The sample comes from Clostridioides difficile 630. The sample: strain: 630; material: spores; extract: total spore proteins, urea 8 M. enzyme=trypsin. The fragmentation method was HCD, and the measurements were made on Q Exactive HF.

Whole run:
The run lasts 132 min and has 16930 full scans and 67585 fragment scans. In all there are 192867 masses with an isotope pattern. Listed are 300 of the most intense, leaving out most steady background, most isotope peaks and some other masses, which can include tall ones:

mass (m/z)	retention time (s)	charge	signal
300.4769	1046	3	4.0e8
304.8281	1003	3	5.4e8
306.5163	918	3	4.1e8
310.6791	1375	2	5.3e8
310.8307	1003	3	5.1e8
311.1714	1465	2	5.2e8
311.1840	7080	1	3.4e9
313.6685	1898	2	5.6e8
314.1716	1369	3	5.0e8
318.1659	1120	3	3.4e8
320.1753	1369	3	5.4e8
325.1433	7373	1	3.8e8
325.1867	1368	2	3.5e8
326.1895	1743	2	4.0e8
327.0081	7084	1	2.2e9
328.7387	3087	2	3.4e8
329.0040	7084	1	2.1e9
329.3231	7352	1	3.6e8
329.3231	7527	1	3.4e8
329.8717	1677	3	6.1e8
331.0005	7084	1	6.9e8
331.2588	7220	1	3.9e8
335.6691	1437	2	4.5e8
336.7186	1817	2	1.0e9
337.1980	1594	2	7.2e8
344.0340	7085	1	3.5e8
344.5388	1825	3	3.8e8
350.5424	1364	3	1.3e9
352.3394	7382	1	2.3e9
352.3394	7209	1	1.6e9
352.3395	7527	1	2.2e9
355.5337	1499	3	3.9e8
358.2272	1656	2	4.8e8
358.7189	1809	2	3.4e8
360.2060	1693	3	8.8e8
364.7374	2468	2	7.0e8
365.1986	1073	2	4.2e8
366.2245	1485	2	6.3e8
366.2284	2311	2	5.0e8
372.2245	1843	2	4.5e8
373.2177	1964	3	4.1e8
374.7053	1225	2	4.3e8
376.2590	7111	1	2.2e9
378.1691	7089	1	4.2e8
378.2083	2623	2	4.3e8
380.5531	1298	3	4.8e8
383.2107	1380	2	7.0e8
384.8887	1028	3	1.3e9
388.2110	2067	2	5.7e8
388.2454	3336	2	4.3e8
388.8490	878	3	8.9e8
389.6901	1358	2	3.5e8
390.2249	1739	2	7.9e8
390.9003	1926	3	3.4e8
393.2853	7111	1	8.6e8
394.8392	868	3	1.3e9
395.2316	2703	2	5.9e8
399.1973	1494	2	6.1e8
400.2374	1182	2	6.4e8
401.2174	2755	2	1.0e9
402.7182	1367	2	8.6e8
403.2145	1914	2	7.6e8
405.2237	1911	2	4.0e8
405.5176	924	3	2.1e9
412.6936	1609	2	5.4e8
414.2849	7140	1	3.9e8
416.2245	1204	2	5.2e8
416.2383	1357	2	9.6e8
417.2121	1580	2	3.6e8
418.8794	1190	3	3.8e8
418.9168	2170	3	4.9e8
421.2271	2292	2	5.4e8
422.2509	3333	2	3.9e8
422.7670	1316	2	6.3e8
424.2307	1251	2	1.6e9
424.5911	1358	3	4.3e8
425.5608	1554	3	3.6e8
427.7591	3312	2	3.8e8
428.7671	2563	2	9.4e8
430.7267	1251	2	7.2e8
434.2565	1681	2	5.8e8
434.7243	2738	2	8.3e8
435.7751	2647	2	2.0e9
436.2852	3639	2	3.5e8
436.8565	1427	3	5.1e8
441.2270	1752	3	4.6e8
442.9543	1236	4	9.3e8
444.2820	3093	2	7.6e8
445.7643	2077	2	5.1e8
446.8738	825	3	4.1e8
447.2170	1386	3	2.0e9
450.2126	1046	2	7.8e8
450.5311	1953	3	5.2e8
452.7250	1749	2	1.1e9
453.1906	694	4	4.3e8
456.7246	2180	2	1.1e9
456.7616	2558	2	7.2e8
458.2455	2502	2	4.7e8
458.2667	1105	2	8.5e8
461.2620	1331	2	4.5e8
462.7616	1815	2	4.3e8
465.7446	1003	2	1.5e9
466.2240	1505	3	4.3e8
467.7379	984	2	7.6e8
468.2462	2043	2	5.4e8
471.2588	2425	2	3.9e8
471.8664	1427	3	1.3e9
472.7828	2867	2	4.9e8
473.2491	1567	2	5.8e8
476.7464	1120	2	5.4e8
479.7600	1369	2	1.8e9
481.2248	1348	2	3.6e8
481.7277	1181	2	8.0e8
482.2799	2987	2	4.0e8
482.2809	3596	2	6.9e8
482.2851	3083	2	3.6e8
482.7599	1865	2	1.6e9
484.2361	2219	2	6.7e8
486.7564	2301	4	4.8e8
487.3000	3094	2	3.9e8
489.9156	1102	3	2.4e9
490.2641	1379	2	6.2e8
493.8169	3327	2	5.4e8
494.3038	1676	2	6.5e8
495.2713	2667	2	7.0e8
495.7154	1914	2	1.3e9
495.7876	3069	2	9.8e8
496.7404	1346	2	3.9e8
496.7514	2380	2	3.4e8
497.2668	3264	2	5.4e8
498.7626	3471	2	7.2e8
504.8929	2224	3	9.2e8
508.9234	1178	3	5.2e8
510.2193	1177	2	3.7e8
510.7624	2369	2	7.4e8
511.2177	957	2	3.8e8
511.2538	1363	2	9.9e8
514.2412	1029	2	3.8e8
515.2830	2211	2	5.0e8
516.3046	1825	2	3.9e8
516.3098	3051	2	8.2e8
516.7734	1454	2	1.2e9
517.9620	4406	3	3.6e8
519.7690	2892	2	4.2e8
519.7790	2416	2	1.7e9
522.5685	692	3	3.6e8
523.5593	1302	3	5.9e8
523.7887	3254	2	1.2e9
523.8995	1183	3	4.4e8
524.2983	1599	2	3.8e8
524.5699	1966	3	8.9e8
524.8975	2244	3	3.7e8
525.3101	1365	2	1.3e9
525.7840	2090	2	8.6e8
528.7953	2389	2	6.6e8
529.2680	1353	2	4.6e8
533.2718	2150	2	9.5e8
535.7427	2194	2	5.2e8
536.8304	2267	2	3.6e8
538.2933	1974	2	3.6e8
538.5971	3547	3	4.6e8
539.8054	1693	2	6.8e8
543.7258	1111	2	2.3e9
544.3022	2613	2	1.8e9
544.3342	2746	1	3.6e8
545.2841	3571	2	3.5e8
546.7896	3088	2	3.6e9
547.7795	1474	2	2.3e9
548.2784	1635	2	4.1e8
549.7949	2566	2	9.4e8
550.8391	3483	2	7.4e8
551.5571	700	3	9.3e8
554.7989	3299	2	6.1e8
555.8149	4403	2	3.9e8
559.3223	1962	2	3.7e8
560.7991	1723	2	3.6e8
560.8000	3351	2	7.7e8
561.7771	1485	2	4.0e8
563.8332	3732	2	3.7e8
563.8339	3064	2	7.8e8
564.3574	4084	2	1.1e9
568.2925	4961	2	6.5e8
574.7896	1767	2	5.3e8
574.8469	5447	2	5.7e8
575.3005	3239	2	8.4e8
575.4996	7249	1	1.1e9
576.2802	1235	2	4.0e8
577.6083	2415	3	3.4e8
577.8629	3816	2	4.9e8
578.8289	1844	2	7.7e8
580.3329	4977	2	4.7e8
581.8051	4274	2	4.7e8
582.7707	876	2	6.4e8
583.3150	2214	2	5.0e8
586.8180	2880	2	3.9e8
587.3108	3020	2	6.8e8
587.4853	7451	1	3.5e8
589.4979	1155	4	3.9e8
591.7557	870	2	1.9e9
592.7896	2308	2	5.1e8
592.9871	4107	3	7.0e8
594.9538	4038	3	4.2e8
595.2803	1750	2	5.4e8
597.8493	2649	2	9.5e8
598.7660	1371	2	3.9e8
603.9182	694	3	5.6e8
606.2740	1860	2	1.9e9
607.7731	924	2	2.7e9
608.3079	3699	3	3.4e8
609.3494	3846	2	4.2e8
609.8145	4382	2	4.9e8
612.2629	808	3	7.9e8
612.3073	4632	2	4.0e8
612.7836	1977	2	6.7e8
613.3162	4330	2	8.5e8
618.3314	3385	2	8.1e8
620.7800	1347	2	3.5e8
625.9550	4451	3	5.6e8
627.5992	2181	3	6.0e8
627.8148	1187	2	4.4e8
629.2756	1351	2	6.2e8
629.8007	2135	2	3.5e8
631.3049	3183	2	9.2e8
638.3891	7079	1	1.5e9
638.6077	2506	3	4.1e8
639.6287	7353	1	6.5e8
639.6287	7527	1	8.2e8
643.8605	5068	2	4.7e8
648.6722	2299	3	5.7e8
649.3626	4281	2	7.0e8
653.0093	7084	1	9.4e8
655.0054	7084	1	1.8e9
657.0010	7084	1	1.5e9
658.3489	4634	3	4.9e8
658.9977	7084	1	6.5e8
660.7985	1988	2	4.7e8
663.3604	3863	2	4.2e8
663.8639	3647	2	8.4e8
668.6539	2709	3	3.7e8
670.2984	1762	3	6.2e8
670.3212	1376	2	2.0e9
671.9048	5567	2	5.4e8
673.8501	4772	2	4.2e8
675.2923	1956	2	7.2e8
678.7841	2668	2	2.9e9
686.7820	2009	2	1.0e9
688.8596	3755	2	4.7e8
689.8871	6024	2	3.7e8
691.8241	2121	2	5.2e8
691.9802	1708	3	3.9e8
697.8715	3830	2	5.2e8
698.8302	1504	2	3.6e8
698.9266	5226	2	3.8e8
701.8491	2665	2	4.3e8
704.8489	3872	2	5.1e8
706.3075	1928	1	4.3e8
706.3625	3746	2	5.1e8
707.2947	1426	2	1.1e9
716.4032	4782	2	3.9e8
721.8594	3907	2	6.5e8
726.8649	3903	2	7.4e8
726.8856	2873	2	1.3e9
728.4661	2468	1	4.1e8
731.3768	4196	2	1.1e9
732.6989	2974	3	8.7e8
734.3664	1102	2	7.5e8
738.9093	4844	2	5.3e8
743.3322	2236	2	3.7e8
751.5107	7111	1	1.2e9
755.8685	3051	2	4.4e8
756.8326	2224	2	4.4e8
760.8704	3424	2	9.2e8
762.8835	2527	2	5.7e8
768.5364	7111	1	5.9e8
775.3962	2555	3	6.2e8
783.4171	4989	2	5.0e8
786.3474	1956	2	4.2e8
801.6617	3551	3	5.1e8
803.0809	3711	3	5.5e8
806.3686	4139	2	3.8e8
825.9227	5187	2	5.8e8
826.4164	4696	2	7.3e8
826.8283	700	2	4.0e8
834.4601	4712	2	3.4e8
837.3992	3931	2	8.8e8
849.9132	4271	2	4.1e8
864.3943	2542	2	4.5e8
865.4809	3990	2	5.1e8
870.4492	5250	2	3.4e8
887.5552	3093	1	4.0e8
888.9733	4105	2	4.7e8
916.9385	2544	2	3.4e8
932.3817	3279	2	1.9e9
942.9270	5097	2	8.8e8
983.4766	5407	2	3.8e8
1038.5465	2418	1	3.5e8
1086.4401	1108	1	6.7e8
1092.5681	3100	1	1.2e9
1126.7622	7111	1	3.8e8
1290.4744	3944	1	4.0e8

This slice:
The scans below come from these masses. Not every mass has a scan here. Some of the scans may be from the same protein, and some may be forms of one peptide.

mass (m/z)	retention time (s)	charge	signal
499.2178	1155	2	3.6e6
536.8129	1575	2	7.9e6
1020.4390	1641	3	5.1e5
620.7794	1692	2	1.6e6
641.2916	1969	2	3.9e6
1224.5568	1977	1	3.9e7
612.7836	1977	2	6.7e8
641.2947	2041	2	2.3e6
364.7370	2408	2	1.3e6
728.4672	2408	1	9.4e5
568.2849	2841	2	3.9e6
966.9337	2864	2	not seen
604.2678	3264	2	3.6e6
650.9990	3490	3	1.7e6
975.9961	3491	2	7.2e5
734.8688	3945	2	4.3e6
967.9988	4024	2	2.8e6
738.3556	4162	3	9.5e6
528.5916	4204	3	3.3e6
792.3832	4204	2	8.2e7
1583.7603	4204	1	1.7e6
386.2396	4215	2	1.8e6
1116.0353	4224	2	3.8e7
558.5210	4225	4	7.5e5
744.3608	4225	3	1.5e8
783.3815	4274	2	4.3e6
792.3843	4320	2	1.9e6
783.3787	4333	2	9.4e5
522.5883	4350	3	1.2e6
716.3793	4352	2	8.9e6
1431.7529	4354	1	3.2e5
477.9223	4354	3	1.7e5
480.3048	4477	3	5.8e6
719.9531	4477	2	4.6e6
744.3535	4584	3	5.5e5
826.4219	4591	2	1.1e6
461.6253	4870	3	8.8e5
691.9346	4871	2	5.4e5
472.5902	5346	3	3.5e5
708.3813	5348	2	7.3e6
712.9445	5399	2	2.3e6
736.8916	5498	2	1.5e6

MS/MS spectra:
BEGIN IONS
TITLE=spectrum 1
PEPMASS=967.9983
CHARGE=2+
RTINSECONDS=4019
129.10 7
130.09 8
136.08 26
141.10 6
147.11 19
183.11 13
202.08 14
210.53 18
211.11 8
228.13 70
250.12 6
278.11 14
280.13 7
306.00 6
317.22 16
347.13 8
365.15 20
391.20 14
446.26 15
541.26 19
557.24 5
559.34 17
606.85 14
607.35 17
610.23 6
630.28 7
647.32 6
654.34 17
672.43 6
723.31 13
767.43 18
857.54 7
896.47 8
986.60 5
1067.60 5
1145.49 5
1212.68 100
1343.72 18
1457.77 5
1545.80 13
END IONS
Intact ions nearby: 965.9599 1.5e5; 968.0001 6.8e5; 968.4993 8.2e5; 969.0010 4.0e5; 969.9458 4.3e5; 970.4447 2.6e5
Likeliest peptide: LNYSNMPEEK[Carbamidomethyl]IIEGIK
Certainty: 70%
Other possibilities: n/a
What each peak is: y1 147.11, y3 317.22, y4 446.26, y5 559.34, y6 672.43, y7 857.54, y8 986.60, y10 1212.68, y10++ 606.85, y11 1343.72, y12 1457.77, b2 228.13, b3 391.20, b6 723.31, y1-H2O 129.10, y1-NH3 130.09, b2-NH3 211.11, internal SN 202.08, internal NY-CO 250.12, internal NY 278.11, internal NYS-H2O 347.13, internal NYS 365.15, internal PEEK[Carbamidomethyl] 541.26, internal PEEK[Carbamidomethyl]I 654.34, internal PEEK[Carbamidomethyl]II 767.43, Imm-Y 136.08, y10++ 13C 607.35

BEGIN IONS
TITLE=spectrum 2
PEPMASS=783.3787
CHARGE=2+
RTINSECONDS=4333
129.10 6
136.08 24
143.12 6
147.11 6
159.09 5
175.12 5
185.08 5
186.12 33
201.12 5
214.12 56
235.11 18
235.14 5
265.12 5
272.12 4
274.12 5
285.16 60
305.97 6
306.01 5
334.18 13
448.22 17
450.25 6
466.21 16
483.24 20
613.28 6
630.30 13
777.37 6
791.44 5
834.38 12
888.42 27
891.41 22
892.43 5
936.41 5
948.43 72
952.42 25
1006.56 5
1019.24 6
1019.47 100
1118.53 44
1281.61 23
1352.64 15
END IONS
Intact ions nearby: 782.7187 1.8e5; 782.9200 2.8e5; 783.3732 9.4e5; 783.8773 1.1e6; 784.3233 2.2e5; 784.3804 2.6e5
Likeliest peptide: NVAYVAGGGFFPN[Ammonia-loss]GGR
Certainty: 70%
Other possibilities: n/a
What each peak is: y1 175.12, y5 483.24, y6 630.30, y7 777.37, y8 834.38, y9 891.41, y10 948.43, y11 1019.47, y12 1118.53, y13 1281.61, y14 1352.64, b2 214.12, b3 285.16, b4 448.22, y5-NH3 466.21, y6-NH3 613.28, a2 186.12, internal AY 235.11, internal VAY 334.18, Imm-Y 136.08

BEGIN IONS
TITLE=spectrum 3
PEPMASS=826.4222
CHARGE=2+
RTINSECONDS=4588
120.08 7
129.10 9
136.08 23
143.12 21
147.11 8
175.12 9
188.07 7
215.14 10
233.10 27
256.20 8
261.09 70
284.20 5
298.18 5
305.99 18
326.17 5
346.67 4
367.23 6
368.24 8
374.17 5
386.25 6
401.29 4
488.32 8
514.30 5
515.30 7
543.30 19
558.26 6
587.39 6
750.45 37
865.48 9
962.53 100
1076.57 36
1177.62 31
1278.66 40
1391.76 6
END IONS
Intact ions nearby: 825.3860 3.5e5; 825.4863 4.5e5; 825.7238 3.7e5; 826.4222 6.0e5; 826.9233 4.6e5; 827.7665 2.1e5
Likeliest peptide: MEITTNPDYVSIIR
Certainty: 99%
Other possibilities: n/a
What each peak is: y1 175.12, y3 401.29, y4 488.32, y5 587.39, y6 750.45, y7 865.48, y8 962.53, y9 1076.57, y10 1177.62, y11 1278.66, y12 1391.76, b2 261.09, b3 374.17, b5-H2O 558.26, a2 233.10, internal IT 215.14, Imm-Y 136.08

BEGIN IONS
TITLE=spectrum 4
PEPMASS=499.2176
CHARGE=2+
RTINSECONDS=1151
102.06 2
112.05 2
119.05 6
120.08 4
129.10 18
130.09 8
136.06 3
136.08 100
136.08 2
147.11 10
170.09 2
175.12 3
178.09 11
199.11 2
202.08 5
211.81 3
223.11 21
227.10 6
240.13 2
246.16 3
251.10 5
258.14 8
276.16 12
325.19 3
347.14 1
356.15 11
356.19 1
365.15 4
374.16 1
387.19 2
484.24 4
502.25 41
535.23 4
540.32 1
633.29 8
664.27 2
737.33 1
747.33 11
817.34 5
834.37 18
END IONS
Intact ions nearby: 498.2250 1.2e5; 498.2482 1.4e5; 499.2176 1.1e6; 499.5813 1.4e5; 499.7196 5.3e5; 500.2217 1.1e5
Likeliest peptide: YSNMPEEK
Certainty: 99%
Other possibilities: n/a
What each peak is: y1 147.11, y2 276.16, y4 502.25, y5 633.29, y6 747.33, y7 834.37, b2 251.10, b3 365.15, y1-H2O 129.10, y1-NH3 130.09, y2-H2O 258.14, y3-H2O 387.19, y4-H2O 484.24, y7-NH3 817.34, b3-H2O 347.14, a2 223.11, internal PE-CO 199.11, internal SN 202.08, internal PE 227.10, internal PEE 356.15, Imm-E 102.06, Imm-Y 136.08

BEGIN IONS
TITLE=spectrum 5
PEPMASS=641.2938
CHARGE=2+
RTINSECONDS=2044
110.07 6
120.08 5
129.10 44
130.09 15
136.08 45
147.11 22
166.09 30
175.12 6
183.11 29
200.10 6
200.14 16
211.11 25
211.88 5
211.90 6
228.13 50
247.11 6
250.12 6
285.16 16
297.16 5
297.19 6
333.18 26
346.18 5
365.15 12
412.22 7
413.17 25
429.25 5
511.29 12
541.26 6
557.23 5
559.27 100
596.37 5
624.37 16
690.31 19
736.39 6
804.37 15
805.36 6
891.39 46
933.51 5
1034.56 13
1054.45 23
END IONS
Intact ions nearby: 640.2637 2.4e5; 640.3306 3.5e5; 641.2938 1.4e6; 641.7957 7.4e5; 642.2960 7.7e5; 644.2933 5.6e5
Likeliest peptide: LNYSNMPEE[Carbamidomethyl]K
Certainty: 75%
Other possibilities: n/a
What each peak is: y1 147.11, y2 333.18, y4 559.27, y5 690.31, y6 804.37, y7 891.39, y8 1054.45, b2 228.13, y1-H2O 129.10, y1-NH3 130.09, y4-H2O 541.26, b2-NH3 211.11, a2 200.14, internal NYS 365.15, internal PEE[Carbamidomethyl] 413.17, Imm-Y 136.08

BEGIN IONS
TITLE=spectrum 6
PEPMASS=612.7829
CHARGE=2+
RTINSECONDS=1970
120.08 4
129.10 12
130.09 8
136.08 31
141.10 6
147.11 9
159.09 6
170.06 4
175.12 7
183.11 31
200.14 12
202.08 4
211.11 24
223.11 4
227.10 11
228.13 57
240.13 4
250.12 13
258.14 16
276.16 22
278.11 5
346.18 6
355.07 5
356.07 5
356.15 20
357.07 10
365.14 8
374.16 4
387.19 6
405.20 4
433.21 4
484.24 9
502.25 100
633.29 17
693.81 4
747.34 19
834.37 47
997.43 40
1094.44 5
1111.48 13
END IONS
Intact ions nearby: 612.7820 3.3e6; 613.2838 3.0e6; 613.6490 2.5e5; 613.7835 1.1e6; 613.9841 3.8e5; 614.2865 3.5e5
Relative to scan 4, this peptide measures about 227.13 Da heavier. The peaks in common include that scan's y1, y2, y4, y5, y6 and y7.
Likeliest peptide: LNYSNMPEEK
Certainty: 99%
Other possibilities: n/a
What each peak is: y1 147.11, y2 276.16, y3 405.20, y4 502.25, y5 633.29, y6 747.34, y7 834.37, y8 997.43, y9 1111.48, b2 228.13, y1-H2O 129.10, y1-NH3 130.09, y2-H2O 258.14, y3-H2O 387.19, y4-H2O 484.24, y9-NH3 1094.44, b2-NH3 211.11, a2 200.14, internal SN 202.08, internal PE 227.10, internal NY-CO 250.12, internal NY 278.11, internal PEE 356.15, internal NYS 365.14, Imm-Y 136.08

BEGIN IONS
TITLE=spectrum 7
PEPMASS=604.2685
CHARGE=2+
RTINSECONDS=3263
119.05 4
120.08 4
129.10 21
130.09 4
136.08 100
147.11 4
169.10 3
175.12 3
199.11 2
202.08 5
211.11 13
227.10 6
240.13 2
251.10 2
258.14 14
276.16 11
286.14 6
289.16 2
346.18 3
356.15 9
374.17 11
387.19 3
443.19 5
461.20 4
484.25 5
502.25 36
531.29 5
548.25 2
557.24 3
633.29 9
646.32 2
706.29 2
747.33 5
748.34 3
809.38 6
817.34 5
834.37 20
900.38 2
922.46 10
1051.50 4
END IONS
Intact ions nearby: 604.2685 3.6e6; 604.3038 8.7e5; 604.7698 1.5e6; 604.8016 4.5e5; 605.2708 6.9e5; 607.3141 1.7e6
Compared with scan 6, the neutral mass is about 17.03 Da lighter. The peaks in common include scan 6's y1, y2, y4, y5, y6 and y7. Shifted by that mass: that scan's b2 to 211.11.
Likeliest peptide: LN[Ammonia-loss]YSNMPEEK
Certainty: 75%
Other possibilities: n/a
What each peak is: y1 147.11, y2 276.16, y4 502.25, y5 633.29, y6 747.33, y7 834.37, b2 211.11, b3 374.17, b4 461.20, b6 706.29, y1-H2O 129.10, y1-NH3 130.09, y2-H2O 258.14, y3-H2O 387.19, y7-NH3 817.34, b4-H2O 443.19, b5-H2O 557.24, a3 346.18, internal PE-CO 199.11, internal SN 202.08, internal PE 227.10, internal YS 251.10, internal PEE 356.15, Imm-Y 136.08

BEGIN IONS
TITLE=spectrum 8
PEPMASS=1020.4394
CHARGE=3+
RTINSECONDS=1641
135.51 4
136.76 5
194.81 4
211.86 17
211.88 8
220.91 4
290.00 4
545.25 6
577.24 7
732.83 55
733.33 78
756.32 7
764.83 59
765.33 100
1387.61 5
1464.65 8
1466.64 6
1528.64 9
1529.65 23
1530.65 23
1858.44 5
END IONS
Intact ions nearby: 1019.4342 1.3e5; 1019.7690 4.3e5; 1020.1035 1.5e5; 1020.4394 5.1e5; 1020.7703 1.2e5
Likeliest peptide: no reliable match

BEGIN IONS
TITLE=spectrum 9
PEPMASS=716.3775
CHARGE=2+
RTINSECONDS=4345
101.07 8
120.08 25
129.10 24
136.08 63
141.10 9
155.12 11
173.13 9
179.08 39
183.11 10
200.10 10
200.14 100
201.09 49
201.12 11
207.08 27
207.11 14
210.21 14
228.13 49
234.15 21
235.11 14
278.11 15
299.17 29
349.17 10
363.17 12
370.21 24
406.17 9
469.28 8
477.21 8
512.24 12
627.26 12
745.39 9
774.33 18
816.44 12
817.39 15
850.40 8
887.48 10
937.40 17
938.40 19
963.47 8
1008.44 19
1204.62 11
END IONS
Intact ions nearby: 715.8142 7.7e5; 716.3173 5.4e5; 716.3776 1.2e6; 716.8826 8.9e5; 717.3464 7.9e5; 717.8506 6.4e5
Likeliest peptide: NIAAVLKEAM[Oxidation]GVEA
Certainty: 90%
Other possibilities: n/a
What each peak is: y8 850.40, y12 1204.62, b2 228.13, b3 299.17, b4 370.21, b5 469.28, y2-H2O 201.09, a2 200.14

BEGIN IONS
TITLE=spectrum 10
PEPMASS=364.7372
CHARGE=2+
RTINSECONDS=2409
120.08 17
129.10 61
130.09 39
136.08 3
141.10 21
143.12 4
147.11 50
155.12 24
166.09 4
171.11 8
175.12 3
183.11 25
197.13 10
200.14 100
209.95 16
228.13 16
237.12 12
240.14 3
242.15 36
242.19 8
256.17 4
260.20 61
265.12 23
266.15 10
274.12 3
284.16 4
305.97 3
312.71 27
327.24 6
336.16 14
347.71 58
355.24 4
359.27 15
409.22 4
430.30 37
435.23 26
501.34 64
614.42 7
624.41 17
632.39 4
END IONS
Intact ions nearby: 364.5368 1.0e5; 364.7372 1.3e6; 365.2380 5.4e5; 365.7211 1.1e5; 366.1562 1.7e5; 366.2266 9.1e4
Against scan 9, the neutral mass is about 703.28 Da lighter. Shared peaks include scan 9's b2. Shifted by that mass: scan 9's y8 to 147.11 (y1 here), y12 to 501.34 (y5 here).
Likeliest peptide: NIAAVLK
Certainty: 99%
Other possibilities: n/a
What each peak is: y1 147.11, y2 260.20, y3 359.27, y4 430.30, y5 501.34, y6 614.42, b2 228.13, y1-H2O 129.10, y1-NH3 130.09, y2-H2O 242.19, a2 200.14, internal AV-CO 143.12, internal AV 171.11, internal AAV 242.15, internal IAA 256.17, internal IAAV 355.24

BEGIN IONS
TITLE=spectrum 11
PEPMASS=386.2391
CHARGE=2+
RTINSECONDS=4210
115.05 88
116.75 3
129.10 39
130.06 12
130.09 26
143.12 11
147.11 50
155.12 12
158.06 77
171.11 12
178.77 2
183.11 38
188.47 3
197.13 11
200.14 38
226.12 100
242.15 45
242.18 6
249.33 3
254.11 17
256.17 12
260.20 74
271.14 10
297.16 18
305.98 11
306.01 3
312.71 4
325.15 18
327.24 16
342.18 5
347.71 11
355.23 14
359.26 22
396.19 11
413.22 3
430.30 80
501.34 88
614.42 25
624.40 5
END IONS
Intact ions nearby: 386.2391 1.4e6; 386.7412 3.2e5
Relative to scan 10, this peptide measures about 43.00 Da heavier. Shared peaks include scan 10's y1, y2, y3, y4, y5 and y6. Shifted by that mass: scan 10's b2 to 271.14.
Likeliest peptide: [Carbamyl]-NIAAVLK
Certainty: 60%
Other possibilities: n/a
What each peak is: y1 147.11, y2 260.20, y3 359.26, y4 430.30, y5 501.34, y6 614.42, b1 158.06, b2 271.14, b3 342.18, b4 413.22, y1-H2O 129.10, y1-NH3 130.09, b2-NH3 254.11, b3-NH3 325.15, b4-NH3 396.19, a1 130.06, internal AV-CO 143.12, internal AV 171.11, internal AAV 242.15, internal IAA 256.17, internal IAAV 355.23

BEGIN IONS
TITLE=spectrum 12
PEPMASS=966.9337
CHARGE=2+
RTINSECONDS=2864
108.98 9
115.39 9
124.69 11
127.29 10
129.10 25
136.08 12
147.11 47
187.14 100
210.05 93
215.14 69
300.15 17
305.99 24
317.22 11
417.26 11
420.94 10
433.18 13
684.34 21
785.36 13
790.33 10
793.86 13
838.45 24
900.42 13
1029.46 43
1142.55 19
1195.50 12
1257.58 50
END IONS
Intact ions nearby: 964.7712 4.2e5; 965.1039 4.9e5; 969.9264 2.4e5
Likeliest peptide: TLMDDVDIESEHNQGTK isolated at M+1
Certainty: 99%
Other possibilities: n/a
What each peak is: y1 147.11, y6 684.34, y8 900.42, y9 1029.46, y10 1142.55, y11 1257.58, y14++ 793.86, b2 215.14, b7 790.33, y1-H2O 129.10, a2 187.14

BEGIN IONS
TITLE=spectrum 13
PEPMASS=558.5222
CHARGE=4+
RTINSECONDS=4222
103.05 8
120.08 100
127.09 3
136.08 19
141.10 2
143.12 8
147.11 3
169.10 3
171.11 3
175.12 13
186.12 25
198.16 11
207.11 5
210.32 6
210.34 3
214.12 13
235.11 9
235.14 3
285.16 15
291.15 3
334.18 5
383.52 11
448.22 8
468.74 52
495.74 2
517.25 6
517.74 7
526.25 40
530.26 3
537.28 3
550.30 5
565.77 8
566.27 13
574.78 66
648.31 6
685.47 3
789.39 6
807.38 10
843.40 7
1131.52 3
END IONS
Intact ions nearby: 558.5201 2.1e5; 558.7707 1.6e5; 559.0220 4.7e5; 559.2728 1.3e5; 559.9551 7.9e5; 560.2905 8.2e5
Likeliest peptide: NVAYVAGGGFFPN[Deamidated]GGRENTFR
Certainty: 99%
Other possibilities: n/a
What each peak is: y1 175.12, y4 537.28, y8++ 468.74, y9++ 526.25, y10++ 574.78, y10+++ 383.52, y11++ 648.31, y15++ 807.38, b2 214.12, b3 285.16, b4 448.22, b9 789.39, y9-H2O++ 517.25, y9-NH3++ 517.74, y10-NH3 1131.52, y10-H2O++ 565.77, b5-NH3 530.26, a2 186.12, internal VA-CO 143.12, internal VA 171.11, internal AY-CO 207.11, internal AY 235.11, internal VAY 334.18, Imm-F 120.08, Imm-Y 136.08

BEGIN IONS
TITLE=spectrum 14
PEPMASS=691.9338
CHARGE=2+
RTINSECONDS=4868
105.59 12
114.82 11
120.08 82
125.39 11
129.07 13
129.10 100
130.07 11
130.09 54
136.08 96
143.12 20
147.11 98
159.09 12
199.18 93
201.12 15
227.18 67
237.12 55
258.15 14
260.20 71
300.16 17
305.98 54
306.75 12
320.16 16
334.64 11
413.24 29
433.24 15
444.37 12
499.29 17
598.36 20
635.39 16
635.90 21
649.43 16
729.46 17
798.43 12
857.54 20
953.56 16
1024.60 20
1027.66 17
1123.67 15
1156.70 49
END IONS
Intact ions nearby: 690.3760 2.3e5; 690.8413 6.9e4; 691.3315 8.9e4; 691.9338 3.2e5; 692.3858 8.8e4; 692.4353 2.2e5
Likeliest peptide: IIEGIKN[Deamidated]IAAVLK
Certainty: 95%
Other possibilities: n/a
What each peak is: y1 147.11, y2 260.20, y7 729.46, y8 857.54, y10 1027.66, y11 1156.70, y12++ 635.39, b2 227.18, b4 413.24, b9 953.56, b10 1024.60, b11 1123.67, y1-H2O 129.10, y1-NH3 130.09, a2 199.18, internal IEG 300.16, y12++ 13C 635.90

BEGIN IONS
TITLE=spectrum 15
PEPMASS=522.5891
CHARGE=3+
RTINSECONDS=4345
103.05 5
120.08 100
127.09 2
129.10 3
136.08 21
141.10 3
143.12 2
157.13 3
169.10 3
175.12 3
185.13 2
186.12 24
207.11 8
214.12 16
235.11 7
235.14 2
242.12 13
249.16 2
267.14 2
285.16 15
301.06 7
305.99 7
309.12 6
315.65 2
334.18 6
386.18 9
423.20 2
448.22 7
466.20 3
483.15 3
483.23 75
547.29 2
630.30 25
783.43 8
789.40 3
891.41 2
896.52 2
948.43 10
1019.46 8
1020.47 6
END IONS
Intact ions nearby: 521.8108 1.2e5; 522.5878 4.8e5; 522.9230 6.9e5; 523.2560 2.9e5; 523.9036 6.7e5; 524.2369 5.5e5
Compared with scan 13, this peptide measures about 665.31 Da lighter. The peaks in common include scan 13's b2, b3, b4 and y1. Moved by the same mass, divided by the ion's charge: that scan's y10++ to 242.12 (y5++ here), y11++ to 315.65 (y6++ here).
Likeliest peptide: NVAYVAGGGFFPN[Ammonia-loss]GGR
Certainty: 70%
Other possibilities: n/a
What each peak is: y1 175.12, y4 386.18, y5 483.23, y5++ 242.12, y6 630.30, y6++ 315.65, y9 891.41, y10 948.43, b2 214.12, b3 285.16, b4 448.22, b5 547.29, y5-NH3 466.20, b3-H2O 267.14, a2 186.12, internal AY-CO 207.11, internal AY 235.11, internal PN[Ammonia-loss]GG 309.12, internal VAY 334.18, Imm-F 120.08, Imm-Y 136.08

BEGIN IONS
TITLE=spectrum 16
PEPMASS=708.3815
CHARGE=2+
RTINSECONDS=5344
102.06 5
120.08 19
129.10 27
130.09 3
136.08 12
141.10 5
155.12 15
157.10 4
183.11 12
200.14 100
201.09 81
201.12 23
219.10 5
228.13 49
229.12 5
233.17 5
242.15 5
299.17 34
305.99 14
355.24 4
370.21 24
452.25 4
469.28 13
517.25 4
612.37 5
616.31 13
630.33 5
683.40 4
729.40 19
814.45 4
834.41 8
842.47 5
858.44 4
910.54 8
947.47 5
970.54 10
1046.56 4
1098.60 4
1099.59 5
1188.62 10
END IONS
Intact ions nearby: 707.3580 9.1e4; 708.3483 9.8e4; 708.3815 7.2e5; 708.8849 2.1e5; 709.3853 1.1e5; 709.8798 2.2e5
Relative to scan 9, this peptide measures about 15.99 Da lighter. Recurring here: that scan's b2, b3, b4 and b5. Moved by the same mass: scan 9's y8 to 834.41.
Likeliest peptide: NIAAVLKEAMGVEA
Certainty: 99%
Other possibilities: n/a
What each peak is: y2 219.10, y8 834.41, y10 1046.56, b2 228.13, b3 299.17, b4 370.21, b5 469.28, b9 910.54, b11 1098.60, y2-H2O 201.09, y11-H2O 1099.59, b5-NH3 452.25, a2 200.14, internal GV-CO 129.10, internal GV 157.10, internal VE-CO 201.12, internal VE 229.12, internal AAV 242.15, internal IAAV 355.24, Imm-E 102.06

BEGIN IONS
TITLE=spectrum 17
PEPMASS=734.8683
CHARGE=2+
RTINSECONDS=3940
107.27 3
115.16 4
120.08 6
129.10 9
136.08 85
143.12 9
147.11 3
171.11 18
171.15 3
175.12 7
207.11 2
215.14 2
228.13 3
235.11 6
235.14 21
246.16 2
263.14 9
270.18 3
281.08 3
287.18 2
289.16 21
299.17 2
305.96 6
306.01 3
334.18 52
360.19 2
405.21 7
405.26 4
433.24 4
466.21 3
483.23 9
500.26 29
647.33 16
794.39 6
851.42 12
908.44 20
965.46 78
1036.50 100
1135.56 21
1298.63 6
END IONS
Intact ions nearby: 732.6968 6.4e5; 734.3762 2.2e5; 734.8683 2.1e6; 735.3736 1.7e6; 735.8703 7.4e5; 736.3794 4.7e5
Likeliest peptide: VAYVAGGGFFPNGGR
Certainty: 99%
Other possibilities: n/a
What each peak is: y1 175.12, y5 500.26, y6 647.33, y7 794.39, y8 851.42, y9 908.44, y10 965.46, y10++ 483.23, y11 1036.50, y12 1135.56, y13 1298.63, b2 171.11, b3 334.18, b4 433.24, a2 143.12, internal AY-CO 207.11, internal VAG 228.13, internal AY 235.11, internal YV-CO 235.14, internal YV 263.14, internal AYVA 405.21, Imm-F 120.08, Imm-Y 136.08

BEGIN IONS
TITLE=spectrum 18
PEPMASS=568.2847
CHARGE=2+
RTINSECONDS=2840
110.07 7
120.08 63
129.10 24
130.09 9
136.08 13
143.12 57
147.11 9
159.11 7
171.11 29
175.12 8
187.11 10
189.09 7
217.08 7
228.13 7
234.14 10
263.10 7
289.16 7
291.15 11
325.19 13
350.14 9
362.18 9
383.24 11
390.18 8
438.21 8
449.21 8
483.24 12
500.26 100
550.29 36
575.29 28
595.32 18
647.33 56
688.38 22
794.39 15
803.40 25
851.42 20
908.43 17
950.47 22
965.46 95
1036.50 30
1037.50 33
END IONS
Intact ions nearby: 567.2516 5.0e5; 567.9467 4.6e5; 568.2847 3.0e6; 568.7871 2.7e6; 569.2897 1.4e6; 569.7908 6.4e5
Compared with scan 17, the neutral mass is about 333.17 Da lighter. Recurring here: that scan's y5, y6, y7, y8, y9, y10, y10++ and y11.
Likeliest peptide: VAGGGFFPNGGR
Certainty: 99%
Other possibilities: n/a
What each peak is: y1 175.12, y3 289.16, y5 500.26, y6 647.33, y7 794.39, y8 851.42, y9 908.43, y10 965.46, y10++ 483.24, y11 1036.50, b2 171.11, b3 228.13, a2 143.12, Imm-F 120.08, y11 13C 1037.50

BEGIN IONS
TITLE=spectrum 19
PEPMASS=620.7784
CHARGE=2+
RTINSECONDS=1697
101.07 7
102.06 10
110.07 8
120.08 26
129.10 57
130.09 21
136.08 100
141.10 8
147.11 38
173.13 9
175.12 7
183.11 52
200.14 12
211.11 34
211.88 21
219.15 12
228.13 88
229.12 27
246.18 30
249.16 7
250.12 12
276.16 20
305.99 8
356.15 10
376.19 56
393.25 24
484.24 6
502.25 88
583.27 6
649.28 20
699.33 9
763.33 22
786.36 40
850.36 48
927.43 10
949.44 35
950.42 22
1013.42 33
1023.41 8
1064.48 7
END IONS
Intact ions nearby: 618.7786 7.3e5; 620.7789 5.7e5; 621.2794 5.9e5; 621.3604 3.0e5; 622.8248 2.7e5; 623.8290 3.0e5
Relative to scan 6, the neutral mass is about 15.99 Da heavier. Shared peaks include scan 6's b2, y1, y2 and y4. Shifted by that mass: that scan's y5 to 649.28, y6 to 763.33, y7 to 850.36, y8 to 1013.42.
Likeliest peptide: LNYSNM[Oxidation]PEEK
Certainty: 99%
Other possibilities: n/a
What each peak is: y1 147.11, y2 276.16, y4 502.25, y5 649.28, y6 763.33, y7 850.36, y8 1013.42, b2 228.13, y1-H2O 129.10, y1-NH3 130.09, y4-H2O 484.24, y6-CH4SO 699.33, y7-CH4SO 786.36, b2-NH3 211.11, a2 200.14, internal PEE 356.15, Imm-E 102.06, Imm-Y 136.08

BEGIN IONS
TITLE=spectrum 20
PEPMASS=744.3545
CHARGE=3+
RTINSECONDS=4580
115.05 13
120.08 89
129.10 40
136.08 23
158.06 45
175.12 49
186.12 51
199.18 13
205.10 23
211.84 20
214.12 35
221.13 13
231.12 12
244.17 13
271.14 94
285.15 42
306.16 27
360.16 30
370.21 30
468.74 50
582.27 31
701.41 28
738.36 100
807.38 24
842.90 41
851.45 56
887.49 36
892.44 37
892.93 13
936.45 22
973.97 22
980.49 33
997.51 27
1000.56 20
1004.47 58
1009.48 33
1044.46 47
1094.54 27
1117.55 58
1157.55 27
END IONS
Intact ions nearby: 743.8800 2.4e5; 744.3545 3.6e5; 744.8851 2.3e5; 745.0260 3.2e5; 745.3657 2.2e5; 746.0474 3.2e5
The same neutral mass as scan 13, at another charge, but 6 min later. Recurring here: scan 13's b2, b3, y1, y8++ and y15++.
Likeliest peptide: NVAYVAGGGFFPN[Deamidated]GGRENTFR
Certainty: 85%
Other possibilities: n/a
What each peak is: y1 175.12, y8++ 468.74, y15++ 807.38, y16++ 842.90, y17++ 892.44, y18++ 973.97, y19++ 1009.48, b2 214.12, b3 285.15, b10 936.45, a2 186.12, p-H2O+++ 738.36, internal GG 115.05, internal GF 205.10, internal FPN[Deamidated] 360.16, Imm-F 120.08, Imm-Y 136.08

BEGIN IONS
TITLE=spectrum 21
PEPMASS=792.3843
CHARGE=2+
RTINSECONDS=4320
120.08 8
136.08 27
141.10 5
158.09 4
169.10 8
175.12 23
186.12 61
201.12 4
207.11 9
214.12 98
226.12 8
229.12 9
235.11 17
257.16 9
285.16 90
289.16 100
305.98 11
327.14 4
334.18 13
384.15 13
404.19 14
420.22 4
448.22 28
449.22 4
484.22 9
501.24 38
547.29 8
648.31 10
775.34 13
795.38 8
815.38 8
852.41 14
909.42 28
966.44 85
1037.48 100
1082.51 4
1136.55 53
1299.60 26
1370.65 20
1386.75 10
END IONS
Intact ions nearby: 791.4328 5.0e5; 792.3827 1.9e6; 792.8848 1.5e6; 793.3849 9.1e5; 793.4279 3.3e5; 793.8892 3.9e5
Relative to scan 20, the neutral mass is about 647.29 Da lighter. Recurring here: scan 20's b2, b3 and y1.
Likeliest peptide: NVAYVAGGGFFPN[Deamidated]GGR
Certainty: 98%
Other possibilities: n/a
What each peak is: y1 175.12, y3 289.16, y4 404.19, y5 501.24, y6 648.31, y7 795.38, y8 852.41, y9 909.42, y10 966.44, y11 1037.48, y12 1136.55, y13 1299.60, y14 1370.65, b2 214.12, b3 285.16, b4 448.22, b5 547.29, y1-NH3 158.09, y5-NH3 484.22, a2 186.12, a3 257.16, a4 420.22, internal AY-CO 207.11, internal AY 235.11, internal VAY 334.18, internal GFFP 449.22, Imm-F 120.08, Imm-Y 136.08

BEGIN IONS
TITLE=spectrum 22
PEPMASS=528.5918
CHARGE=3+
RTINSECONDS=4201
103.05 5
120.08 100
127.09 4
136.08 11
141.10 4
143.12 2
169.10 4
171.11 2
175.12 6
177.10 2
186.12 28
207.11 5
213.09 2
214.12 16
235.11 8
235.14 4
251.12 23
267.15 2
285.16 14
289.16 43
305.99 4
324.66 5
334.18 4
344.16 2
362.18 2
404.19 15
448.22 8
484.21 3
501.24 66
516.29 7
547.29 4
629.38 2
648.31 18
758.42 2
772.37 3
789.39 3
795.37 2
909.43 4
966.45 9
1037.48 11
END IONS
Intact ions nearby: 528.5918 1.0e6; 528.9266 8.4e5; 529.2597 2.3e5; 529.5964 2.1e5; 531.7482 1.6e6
Same neutral mass as scan 21, in a different charge state, but 2 min earlier. The peaks in common include that scan's y3, y4, y5, y6, y7, y9, y10 and y11.
Likeliest peptide: NVAYVAGGGFFPN[Deamidated]GGR
Certainty: 99%
Other possibilities: n/a
What each peak is: y1 175.12, y3 289.16, y4 404.19, y5 501.24, y5++ 251.12, y6 648.31, y6++ 324.66, y7 795.37, y9 909.43, y10 966.45, y11 1037.48, b2 214.12, b3 285.16, b4 448.22, b5 547.29, b9 789.39, y5-NH3 484.21, b3-H2O 267.15, b9-NH3 772.37, a2 186.12, internal VA-CO 143.12, internal VA 171.11, internal AY-CO 207.11, internal PN[Deamidated] 213.09, internal AY 235.11, internal VAY 334.18, Imm-F 120.08, Imm-Y 136.08

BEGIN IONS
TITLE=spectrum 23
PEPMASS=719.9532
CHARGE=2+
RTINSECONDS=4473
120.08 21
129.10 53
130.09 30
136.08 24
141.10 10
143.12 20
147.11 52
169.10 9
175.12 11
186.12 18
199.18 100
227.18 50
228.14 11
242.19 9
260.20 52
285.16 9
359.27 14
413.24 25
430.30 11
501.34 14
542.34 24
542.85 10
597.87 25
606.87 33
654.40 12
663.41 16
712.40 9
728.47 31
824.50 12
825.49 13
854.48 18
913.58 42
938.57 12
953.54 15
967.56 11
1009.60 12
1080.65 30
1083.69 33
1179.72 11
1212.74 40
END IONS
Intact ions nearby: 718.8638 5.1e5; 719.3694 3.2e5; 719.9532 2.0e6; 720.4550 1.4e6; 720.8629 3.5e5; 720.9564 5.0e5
Relative to scan 14, the neutral mass is about 56.04 Da heavier. Shared peaks include scan 14's b2, b4, y1 and y2. Moved by the same mass: that scan's b9 to 1009.60, b10 to 1080.65, b11 to 1179.72, y8 to 913.58, y10 to 1083.69.
Likeliest peptide: IIEGIK[Carbamidomethyl]NIAAVLK
Certainty: 90%
Other possibilities: n/a
What each peak is: y1 147.11, y2 260.20, y3 359.27, y4 430.30, y5 501.34, y7 728.47, y8 913.58, y10 1083.69, y10++ 542.34, y11 1212.74, y11++ 606.87, y12++ 663.41, b2 227.18, b4 413.24, b7 825.49, b8 938.57, b9 1009.60, b10 1080.65, b11 1179.72, y1-H2O 129.10, y1-NH3 130.09, y2-H2O 242.19, y11-H2O++ 597.87, y12-H2O++ 654.40, a2 199.18, internal NI 228.14

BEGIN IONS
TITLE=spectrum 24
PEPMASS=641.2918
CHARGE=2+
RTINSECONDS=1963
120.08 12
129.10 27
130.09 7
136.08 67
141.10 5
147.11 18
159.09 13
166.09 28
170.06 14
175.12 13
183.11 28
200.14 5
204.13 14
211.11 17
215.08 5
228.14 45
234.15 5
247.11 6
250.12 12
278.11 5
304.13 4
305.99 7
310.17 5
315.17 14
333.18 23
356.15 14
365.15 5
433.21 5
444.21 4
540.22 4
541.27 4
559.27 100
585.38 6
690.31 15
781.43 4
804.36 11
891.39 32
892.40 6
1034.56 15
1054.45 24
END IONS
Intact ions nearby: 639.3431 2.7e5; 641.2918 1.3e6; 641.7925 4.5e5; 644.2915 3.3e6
Relative to scan 6, this peptide measures about 57.02 Da heavier. Shared peaks include that scan's b2 and y1. Moved by the same mass: scan 6's y2 to 333.18, y4 to 559.27, y5 to 690.31, y6 to 804.36, y7 to 891.39.
Likeliest peptide: LNYSNMPEE[Carbamidomethyl]K
Certainty: 75%
Other possibilities: n/a
What each peak is: y1 147.11, y2 333.18, y4 559.27, y5 690.31, y6 804.36, y7 891.39, y8 1054.45, b2 228.14, y1-H2O 129.10, y1-NH3 130.09, y2-H2O 315.17, y3-H2O 444.21, y4-H2O 541.27, b2-NH3 211.11, a2 200.14, internal NY-CO 250.12, internal NY 278.11, internal NYS 365.15, Imm-Y 136.08

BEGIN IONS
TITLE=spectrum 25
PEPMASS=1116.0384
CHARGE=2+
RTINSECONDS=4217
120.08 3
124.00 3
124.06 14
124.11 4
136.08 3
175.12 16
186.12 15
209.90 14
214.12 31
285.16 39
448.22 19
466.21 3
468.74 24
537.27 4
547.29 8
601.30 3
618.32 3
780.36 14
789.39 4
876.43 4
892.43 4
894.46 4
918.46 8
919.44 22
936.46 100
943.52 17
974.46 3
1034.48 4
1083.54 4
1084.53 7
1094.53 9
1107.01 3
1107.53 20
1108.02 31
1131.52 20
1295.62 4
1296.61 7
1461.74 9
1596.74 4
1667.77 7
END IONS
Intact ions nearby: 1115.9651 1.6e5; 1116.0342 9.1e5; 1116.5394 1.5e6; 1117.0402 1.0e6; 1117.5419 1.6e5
The same neutral mass as scan 13, in a different charge state and at about the same time. The peaks in common include that scan's b2, b3, b4, b9, y1 and y4.
Likeliest peptide: NVAYVAGGGFFPN[Deamidated]GGRENTFR
Certainty: 99%
Other possibilities: n/a
What each peak is: y1 175.12, y4 537.27, y17++ 892.43, b2 214.12, b3 285.16, b4 448.22, b5 547.29, b6 618.32, b9 789.39, b10 936.46, b11 1083.54, b13 1295.62, y9-NH3 1034.48, y10-NH3 1131.52, y15-NH3 1596.74, y16-NH3 1667.77, b6-NH3 601.30, b10-H2O 918.46, b10-NH3 919.44, a2 186.12, p-H2O++ 1107.01, p-NH3++ 1107.53, Imm-F 120.08, Imm-Y 136.08, p-NH3++ 13C 1108.02

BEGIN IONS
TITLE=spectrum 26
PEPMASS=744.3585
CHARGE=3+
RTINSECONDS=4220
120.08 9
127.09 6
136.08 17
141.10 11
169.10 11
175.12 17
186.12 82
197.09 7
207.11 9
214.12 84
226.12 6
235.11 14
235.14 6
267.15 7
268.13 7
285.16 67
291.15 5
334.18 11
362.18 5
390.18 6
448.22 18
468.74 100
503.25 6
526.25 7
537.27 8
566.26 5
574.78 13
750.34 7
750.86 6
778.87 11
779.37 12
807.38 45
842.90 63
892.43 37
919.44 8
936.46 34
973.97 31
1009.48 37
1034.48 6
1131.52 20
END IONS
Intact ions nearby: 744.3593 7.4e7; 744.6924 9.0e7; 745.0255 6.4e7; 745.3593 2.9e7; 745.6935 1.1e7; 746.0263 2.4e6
Same neutral mass as scan 13, at another charge and at about the same time. Recurring here: scan 13's b2, b3, b4, y1, y8++, y9++, y10++ and y15++.
Likeliest peptide: NVAYVAGGGFFPN[Deamidated]GGRENTFR
Certainty: 99%
Other possibilities: n/a
What each peak is: y1 175.12, y8++ 468.74, y9++ 526.25, y10++ 574.78, y14++ 778.87, y15++ 807.38, y16++ 842.90, y17++ 892.43, y18++ 973.97, y19++ 1009.48, b2 214.12, b3 285.16, b4 448.22, b10 936.46, y10-NH3 1131.52, y10-NH3++ 566.26, b2-NH3 197.09, b3-H2O 267.15, b3-NH3 268.13, a2 186.12, internal AY-CO 207.11, internal AY 235.11, internal VAY 334.18, Imm-F 120.08, Imm-Y 136.08, y14++ 13C 779.37

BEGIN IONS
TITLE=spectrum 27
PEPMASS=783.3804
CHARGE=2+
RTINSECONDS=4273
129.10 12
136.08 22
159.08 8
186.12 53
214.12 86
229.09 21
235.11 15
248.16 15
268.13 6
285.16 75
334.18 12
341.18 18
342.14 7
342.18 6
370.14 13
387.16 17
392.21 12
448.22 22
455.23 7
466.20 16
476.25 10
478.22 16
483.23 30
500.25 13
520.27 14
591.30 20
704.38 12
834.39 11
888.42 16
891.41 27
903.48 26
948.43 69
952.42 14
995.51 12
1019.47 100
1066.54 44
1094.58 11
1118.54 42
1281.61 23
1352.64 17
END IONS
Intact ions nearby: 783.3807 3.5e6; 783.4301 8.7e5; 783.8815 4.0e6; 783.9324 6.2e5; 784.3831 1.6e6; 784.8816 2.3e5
Relative to scan 22, this peptide measures about 18.01 Da lighter. The peaks in common include scan 22's b2, b3 and b4. Moved by the same mass: scan 22's y5 to 483.23, y9 to 891.41, y10 to 948.43, y11 to 1019.47.
Likeliest peptide: NVAYVAGGGFFPN[Ammonia-loss]GGR
Certainty: 70%
Other possibilities: n/a
What each peak is: y5 483.23, y8 834.39, y9 891.41, y10 948.43, y11 1019.47, y12 1118.54, y13 1281.61, y14 1352.64, b2 214.12, b3 285.16, b4 448.22, y5-NH3 466.20, b3-NH3 268.13, a2 186.12, internal AY 235.11, internal VAY 334.18, Imm-Y 136.08

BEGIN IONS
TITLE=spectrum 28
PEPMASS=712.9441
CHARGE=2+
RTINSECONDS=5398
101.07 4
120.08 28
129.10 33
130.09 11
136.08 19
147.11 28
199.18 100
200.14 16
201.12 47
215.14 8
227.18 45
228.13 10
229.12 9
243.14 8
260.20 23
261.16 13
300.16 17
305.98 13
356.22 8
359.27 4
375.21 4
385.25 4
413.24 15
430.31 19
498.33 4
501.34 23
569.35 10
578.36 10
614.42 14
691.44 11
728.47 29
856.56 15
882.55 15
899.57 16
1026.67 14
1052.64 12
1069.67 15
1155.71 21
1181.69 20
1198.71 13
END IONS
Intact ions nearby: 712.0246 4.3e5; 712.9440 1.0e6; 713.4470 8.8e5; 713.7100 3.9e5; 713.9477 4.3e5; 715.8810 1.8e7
Against scan 23, the neutral mass is about 14.02 Da lighter. The peaks in common include scan 23's b2, b4, y1, y2, y3, y4, y5 and y7. Shifted by that mass: scan 23's y8 to 899.57, y10 to 1069.67, y11 to 1198.71.
Likeliest peptide: IIEGIK[Carbamyl]NIAAVLK
Certainty: 90%
Other possibilities: n/a
What each peak is: y1 147.11, y2 260.20, y3 359.27, y4 430.31, y5 501.34, y6 614.42, y7 728.47, y8 899.57, y10 1069.67, y11 1198.71, b2 227.18, b3 356.22, b4 413.24, y1-H2O 129.10, y1-NH3 130.09, y8-NH3 882.55, y10-NH3 1052.64, y11-NH3 1181.69, a2 199.18, a4 385.25, internal NI-CO 200.14, internal IE-CO 215.14, internal NI 228.13, internal IE 243.14, internal IEG 300.16

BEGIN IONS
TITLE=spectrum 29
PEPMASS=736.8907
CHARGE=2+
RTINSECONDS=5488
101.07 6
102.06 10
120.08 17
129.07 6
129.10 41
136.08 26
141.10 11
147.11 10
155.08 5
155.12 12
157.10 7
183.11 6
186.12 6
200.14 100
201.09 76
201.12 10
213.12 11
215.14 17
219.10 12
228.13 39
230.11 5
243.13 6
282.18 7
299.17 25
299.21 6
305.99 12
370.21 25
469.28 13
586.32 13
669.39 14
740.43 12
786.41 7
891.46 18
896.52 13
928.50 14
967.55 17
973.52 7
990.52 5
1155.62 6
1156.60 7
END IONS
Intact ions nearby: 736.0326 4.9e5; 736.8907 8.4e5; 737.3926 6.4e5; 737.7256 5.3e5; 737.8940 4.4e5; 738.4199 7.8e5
Against scan 16, this peptide measures about 57.02 Da heavier. Shared peaks include that scan's b2, b3, b4, b5 and y2. Moved by the same mass: that scan's b9 to 967.55, b11 to 1155.62.
Likeliest peptide: NIAAVLK[Carbamidomethyl]EAMGVEA
Certainty: 60%
Other possibilities: NIAAVLKE[Carbamidomethyl]AMGVEA 15%
What each peak is under the best match: y2 219.10, b2 228.13, b3 299.17, b4 370.21, b5 469.28, b8 896.52, b9 967.55, b11 1155.62, y2-H2O 201.09, y11-H2O 1156.60, a2 200.14, internal GV-CO 129.10, internal GV 157.10, internal LK[Carbamidomethyl] 299.21, Imm-E 102.06

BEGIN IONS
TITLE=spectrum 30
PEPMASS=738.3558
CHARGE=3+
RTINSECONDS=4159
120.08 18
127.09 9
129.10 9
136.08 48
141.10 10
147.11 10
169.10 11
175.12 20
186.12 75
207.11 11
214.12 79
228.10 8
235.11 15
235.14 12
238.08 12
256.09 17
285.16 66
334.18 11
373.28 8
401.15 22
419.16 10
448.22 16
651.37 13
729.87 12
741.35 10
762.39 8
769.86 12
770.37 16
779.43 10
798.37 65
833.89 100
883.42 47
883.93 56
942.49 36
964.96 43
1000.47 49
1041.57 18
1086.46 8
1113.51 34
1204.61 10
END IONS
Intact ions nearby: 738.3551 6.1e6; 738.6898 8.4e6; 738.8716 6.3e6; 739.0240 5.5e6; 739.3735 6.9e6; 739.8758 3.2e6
Likeliest peptide: NVAYVAGGGFFPNGGREN[Ammonia-loss]TFR
Certainty: 20%
Other possibilities: NVAYVAGGGFFPN[Ammonia-loss]GGRENTFR 20%
What each peak is under the best match: y1 175.12, y13++ 741.35, y14++ 769.86, y15++ 798.37, y16++ 833.89, y17++ 883.42, y18++ 964.96, y19++ 1000.47, b2 214.12, b3 285.16, b4 448.22, y10-NH3 1113.51, a2 186.12, internal AY-CO 207.11, internal AY 235.11, internal VAY 334.18, Imm-F 120.08, Imm-Y 136.08, y14++ 13C 770.37, y17++ 13C 883.93

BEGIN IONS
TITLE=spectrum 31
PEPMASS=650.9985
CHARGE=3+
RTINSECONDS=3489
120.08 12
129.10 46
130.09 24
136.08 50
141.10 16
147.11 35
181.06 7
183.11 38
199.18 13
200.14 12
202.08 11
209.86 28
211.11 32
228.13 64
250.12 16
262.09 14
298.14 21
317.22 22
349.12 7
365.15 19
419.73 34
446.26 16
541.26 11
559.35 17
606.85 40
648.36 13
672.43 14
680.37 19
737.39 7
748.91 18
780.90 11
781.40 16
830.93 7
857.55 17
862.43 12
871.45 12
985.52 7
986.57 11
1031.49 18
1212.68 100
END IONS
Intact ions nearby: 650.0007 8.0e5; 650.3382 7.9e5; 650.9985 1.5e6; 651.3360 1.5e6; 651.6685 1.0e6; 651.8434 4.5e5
Compared with scan 19, the neutral mass is about 710.43 Da heavier. The peaks in common include that scan's b2 and y1. Shifted by that mass: that scan's y2 to 986.57 (y8 here), y4 to 1212.68 (y10 here).
Likeliest peptide: LNYSNM[Oxidation]PEEK[Carbamidomethyl]IIEGIK
Certainty: 85%
Other possibilities: n/a
What each peak is: y1 147.11, y3 317.22, y4 446.26, y5 559.35, y6 672.43, y7 857.55, y8 986.57, y10 1212.68, y10++ 606.85, y11++ 680.37, y12++ 737.39, y13++ 780.90, y14++ 862.43, b2 228.13, y1-H2O 129.10, y1-NH3 130.09, y13-CH4SO++ 748.91, b2-NH3 211.11, a2 200.14, internal SN 202.08, internal NM[Oxidation] 262.09, internal SNM[Oxidation] 349.12, internal NYS 365.15, internal PEEK[Carbamidomethyl] 541.26, Imm-Y 136.08, y13++ 13C 781.40

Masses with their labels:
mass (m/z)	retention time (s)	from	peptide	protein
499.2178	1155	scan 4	YSNMPEEK	Aminotransferase (Q181R8)
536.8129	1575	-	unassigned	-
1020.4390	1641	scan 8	unassigned	-
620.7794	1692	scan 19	LNYSNM[Oxidation]PEEK	Aminotransferase (Q181R8)
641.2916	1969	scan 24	LNYSNMPEE[Carbamidomethyl]K (uncertain)	Aminotransferase (Q181R8), if the peptide is right
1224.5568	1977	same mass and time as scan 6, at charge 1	LNYSNMPEEK	Aminotransferase (Q181R8)
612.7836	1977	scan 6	LNYSNMPEEK	Aminotransferase (Q181R8)
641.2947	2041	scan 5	LNYSNMPEE[Carbamidomethyl]K (uncertain)	Aminotransferase (Q181R8), if the peptide is right
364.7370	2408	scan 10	NIAAVLK	Aminotransferase (Q181R8)
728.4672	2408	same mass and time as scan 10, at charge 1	NIAAVLK	Aminotransferase (Q181R8)
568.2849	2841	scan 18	VAGGGFFPNGGR	Aminotransferase (Q181R8)
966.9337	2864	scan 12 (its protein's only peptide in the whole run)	TLMDDVDIESEHNQGTK isolated at M+1	rsbW (rests on one peptide)
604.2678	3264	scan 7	LN[Ammonia-loss]YSNMPEEK (uncertain)	Aminotransferase (Q181R8), if the peptide is right
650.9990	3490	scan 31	LNYSNM[Oxidation]PEEK[Carbamidomethyl]IIEGIK	Aminotransferase (Q181R8)
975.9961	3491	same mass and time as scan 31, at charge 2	LNYSNM[Oxidation]PEEK[Carbamidomethyl]IIEGIK	Aminotransferase (Q181R8)
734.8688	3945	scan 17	VAYVAGGGFFPNGGR	Aminotransferase (Q181R8)
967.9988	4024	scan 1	LNYSNMPEEK[Carbamidomethyl]IIEGIK (uncertain)	Aminotransferase (Q181R8), if the peptide is right
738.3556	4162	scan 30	NVAYVAGGGFFPNGGREN[Ammonia-loss]TFR (only a guess)	Aminotransferase (Q181R8), if the peptide is right
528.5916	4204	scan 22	NVAYVAGGGFFPN[Deamidated]GGR	Aminotransferase (Q181R8)
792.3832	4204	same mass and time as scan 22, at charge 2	NVAYVAGGGFFPN[Deamidated]GGR	Aminotransferase (Q181R8)
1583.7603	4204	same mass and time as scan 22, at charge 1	NVAYVAGGGFFPN[Deamidated]GGR	Aminotransferase (Q181R8)
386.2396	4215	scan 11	[Carbamyl]-NIAAVLK (uncertain)	Aminotransferase (Q181R8), if the peptide is right
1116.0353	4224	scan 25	NVAYVAGGGFFPN[Deamidated]GGRENTFR	Aminotransferase (Q181R8)
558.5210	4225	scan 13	NVAYVAGGGFFPN[Deamidated]GGRENTFR	Aminotransferase (Q181R8)
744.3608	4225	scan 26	NVAYVAGGGFFPN[Deamidated]GGRENTFR	Aminotransferase (Q181R8)
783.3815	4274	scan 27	NVAYVAGGGFFPN[Ammonia-loss]GGR (uncertain)	Aminotransferase (Q181R8), if the peptide is right
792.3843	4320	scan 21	NVAYVAGGGFFPN[Deamidated]GGR	Aminotransferase (Q181R8)
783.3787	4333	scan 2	NVAYVAGGGFFPN[Ammonia-loss]GGR (uncertain)	Aminotransferase (Q181R8), if the peptide is right
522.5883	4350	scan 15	NVAYVAGGGFFPN[Ammonia-loss]GGR (uncertain)	Aminotransferase (Q181R8), if the peptide is right
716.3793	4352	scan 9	NIAAVLKEAM[Oxidation]GVEA	Aminotransferase (Q181R8)
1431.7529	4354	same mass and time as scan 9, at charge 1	NIAAVLKEAM[Oxidation]GVEA	Aminotransferase (Q181R8)
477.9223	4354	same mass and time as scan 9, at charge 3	NIAAVLKEAM[Oxidation]GVEA	Aminotransferase (Q181R8)
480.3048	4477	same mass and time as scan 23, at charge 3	IIEGIK[Carbamidomethyl]NIAAVLK	Aminotransferase (Q181R8)
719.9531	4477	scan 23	IIEGIK[Carbamidomethyl]NIAAVLK	Aminotransferase (Q181R8)
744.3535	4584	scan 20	NVAYVAGGGFFPN[Deamidated]GGRENTFR	Aminotransferase (Q181R8)
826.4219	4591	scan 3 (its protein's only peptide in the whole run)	MEITTNPDYVSIIR	rsbW (rests on one peptide)
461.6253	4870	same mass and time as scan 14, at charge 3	IIEGIKN[Deamidated]IAAVLK	Aminotransferase (Q181R8)
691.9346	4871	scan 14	IIEGIKN[Deamidated]IAAVLK	Aminotransferase (Q181R8)
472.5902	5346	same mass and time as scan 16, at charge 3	NIAAVLKEAMGVEA	Aminotransferase (Q181R8)
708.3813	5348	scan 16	NIAAVLKEAMGVEA	Aminotransferase (Q181R8)
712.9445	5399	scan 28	IIEGIK[Carbamyl]NIAAVLK	Aminotransferase (Q181R8)
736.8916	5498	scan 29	NIAAVLK[Carbamidomethyl]EAMGVEA (uncertain)	Aminotransferase (Q181R8), if the peptide is right

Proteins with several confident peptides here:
- Scans 3 and 12: 2 peptides of Serine-protein kinase RsbW (rsbW, Q18C93). These scans cover residues 8-21 and 108-124 of its 135 residues.
- Scans 4, 6, 9, 10, 13, 14, 16, 17, 18, 19, 20, 21, 22, 23, 25, 26, 28 and 31: 10 peptides of Aminotransferase (CD630_36640, Q181R8). These scans cover residues 348-398 of its 398 residues. Scans 1, 2, 5, 7, 11, 15, 24, 27, 29 and 30 may belong here too.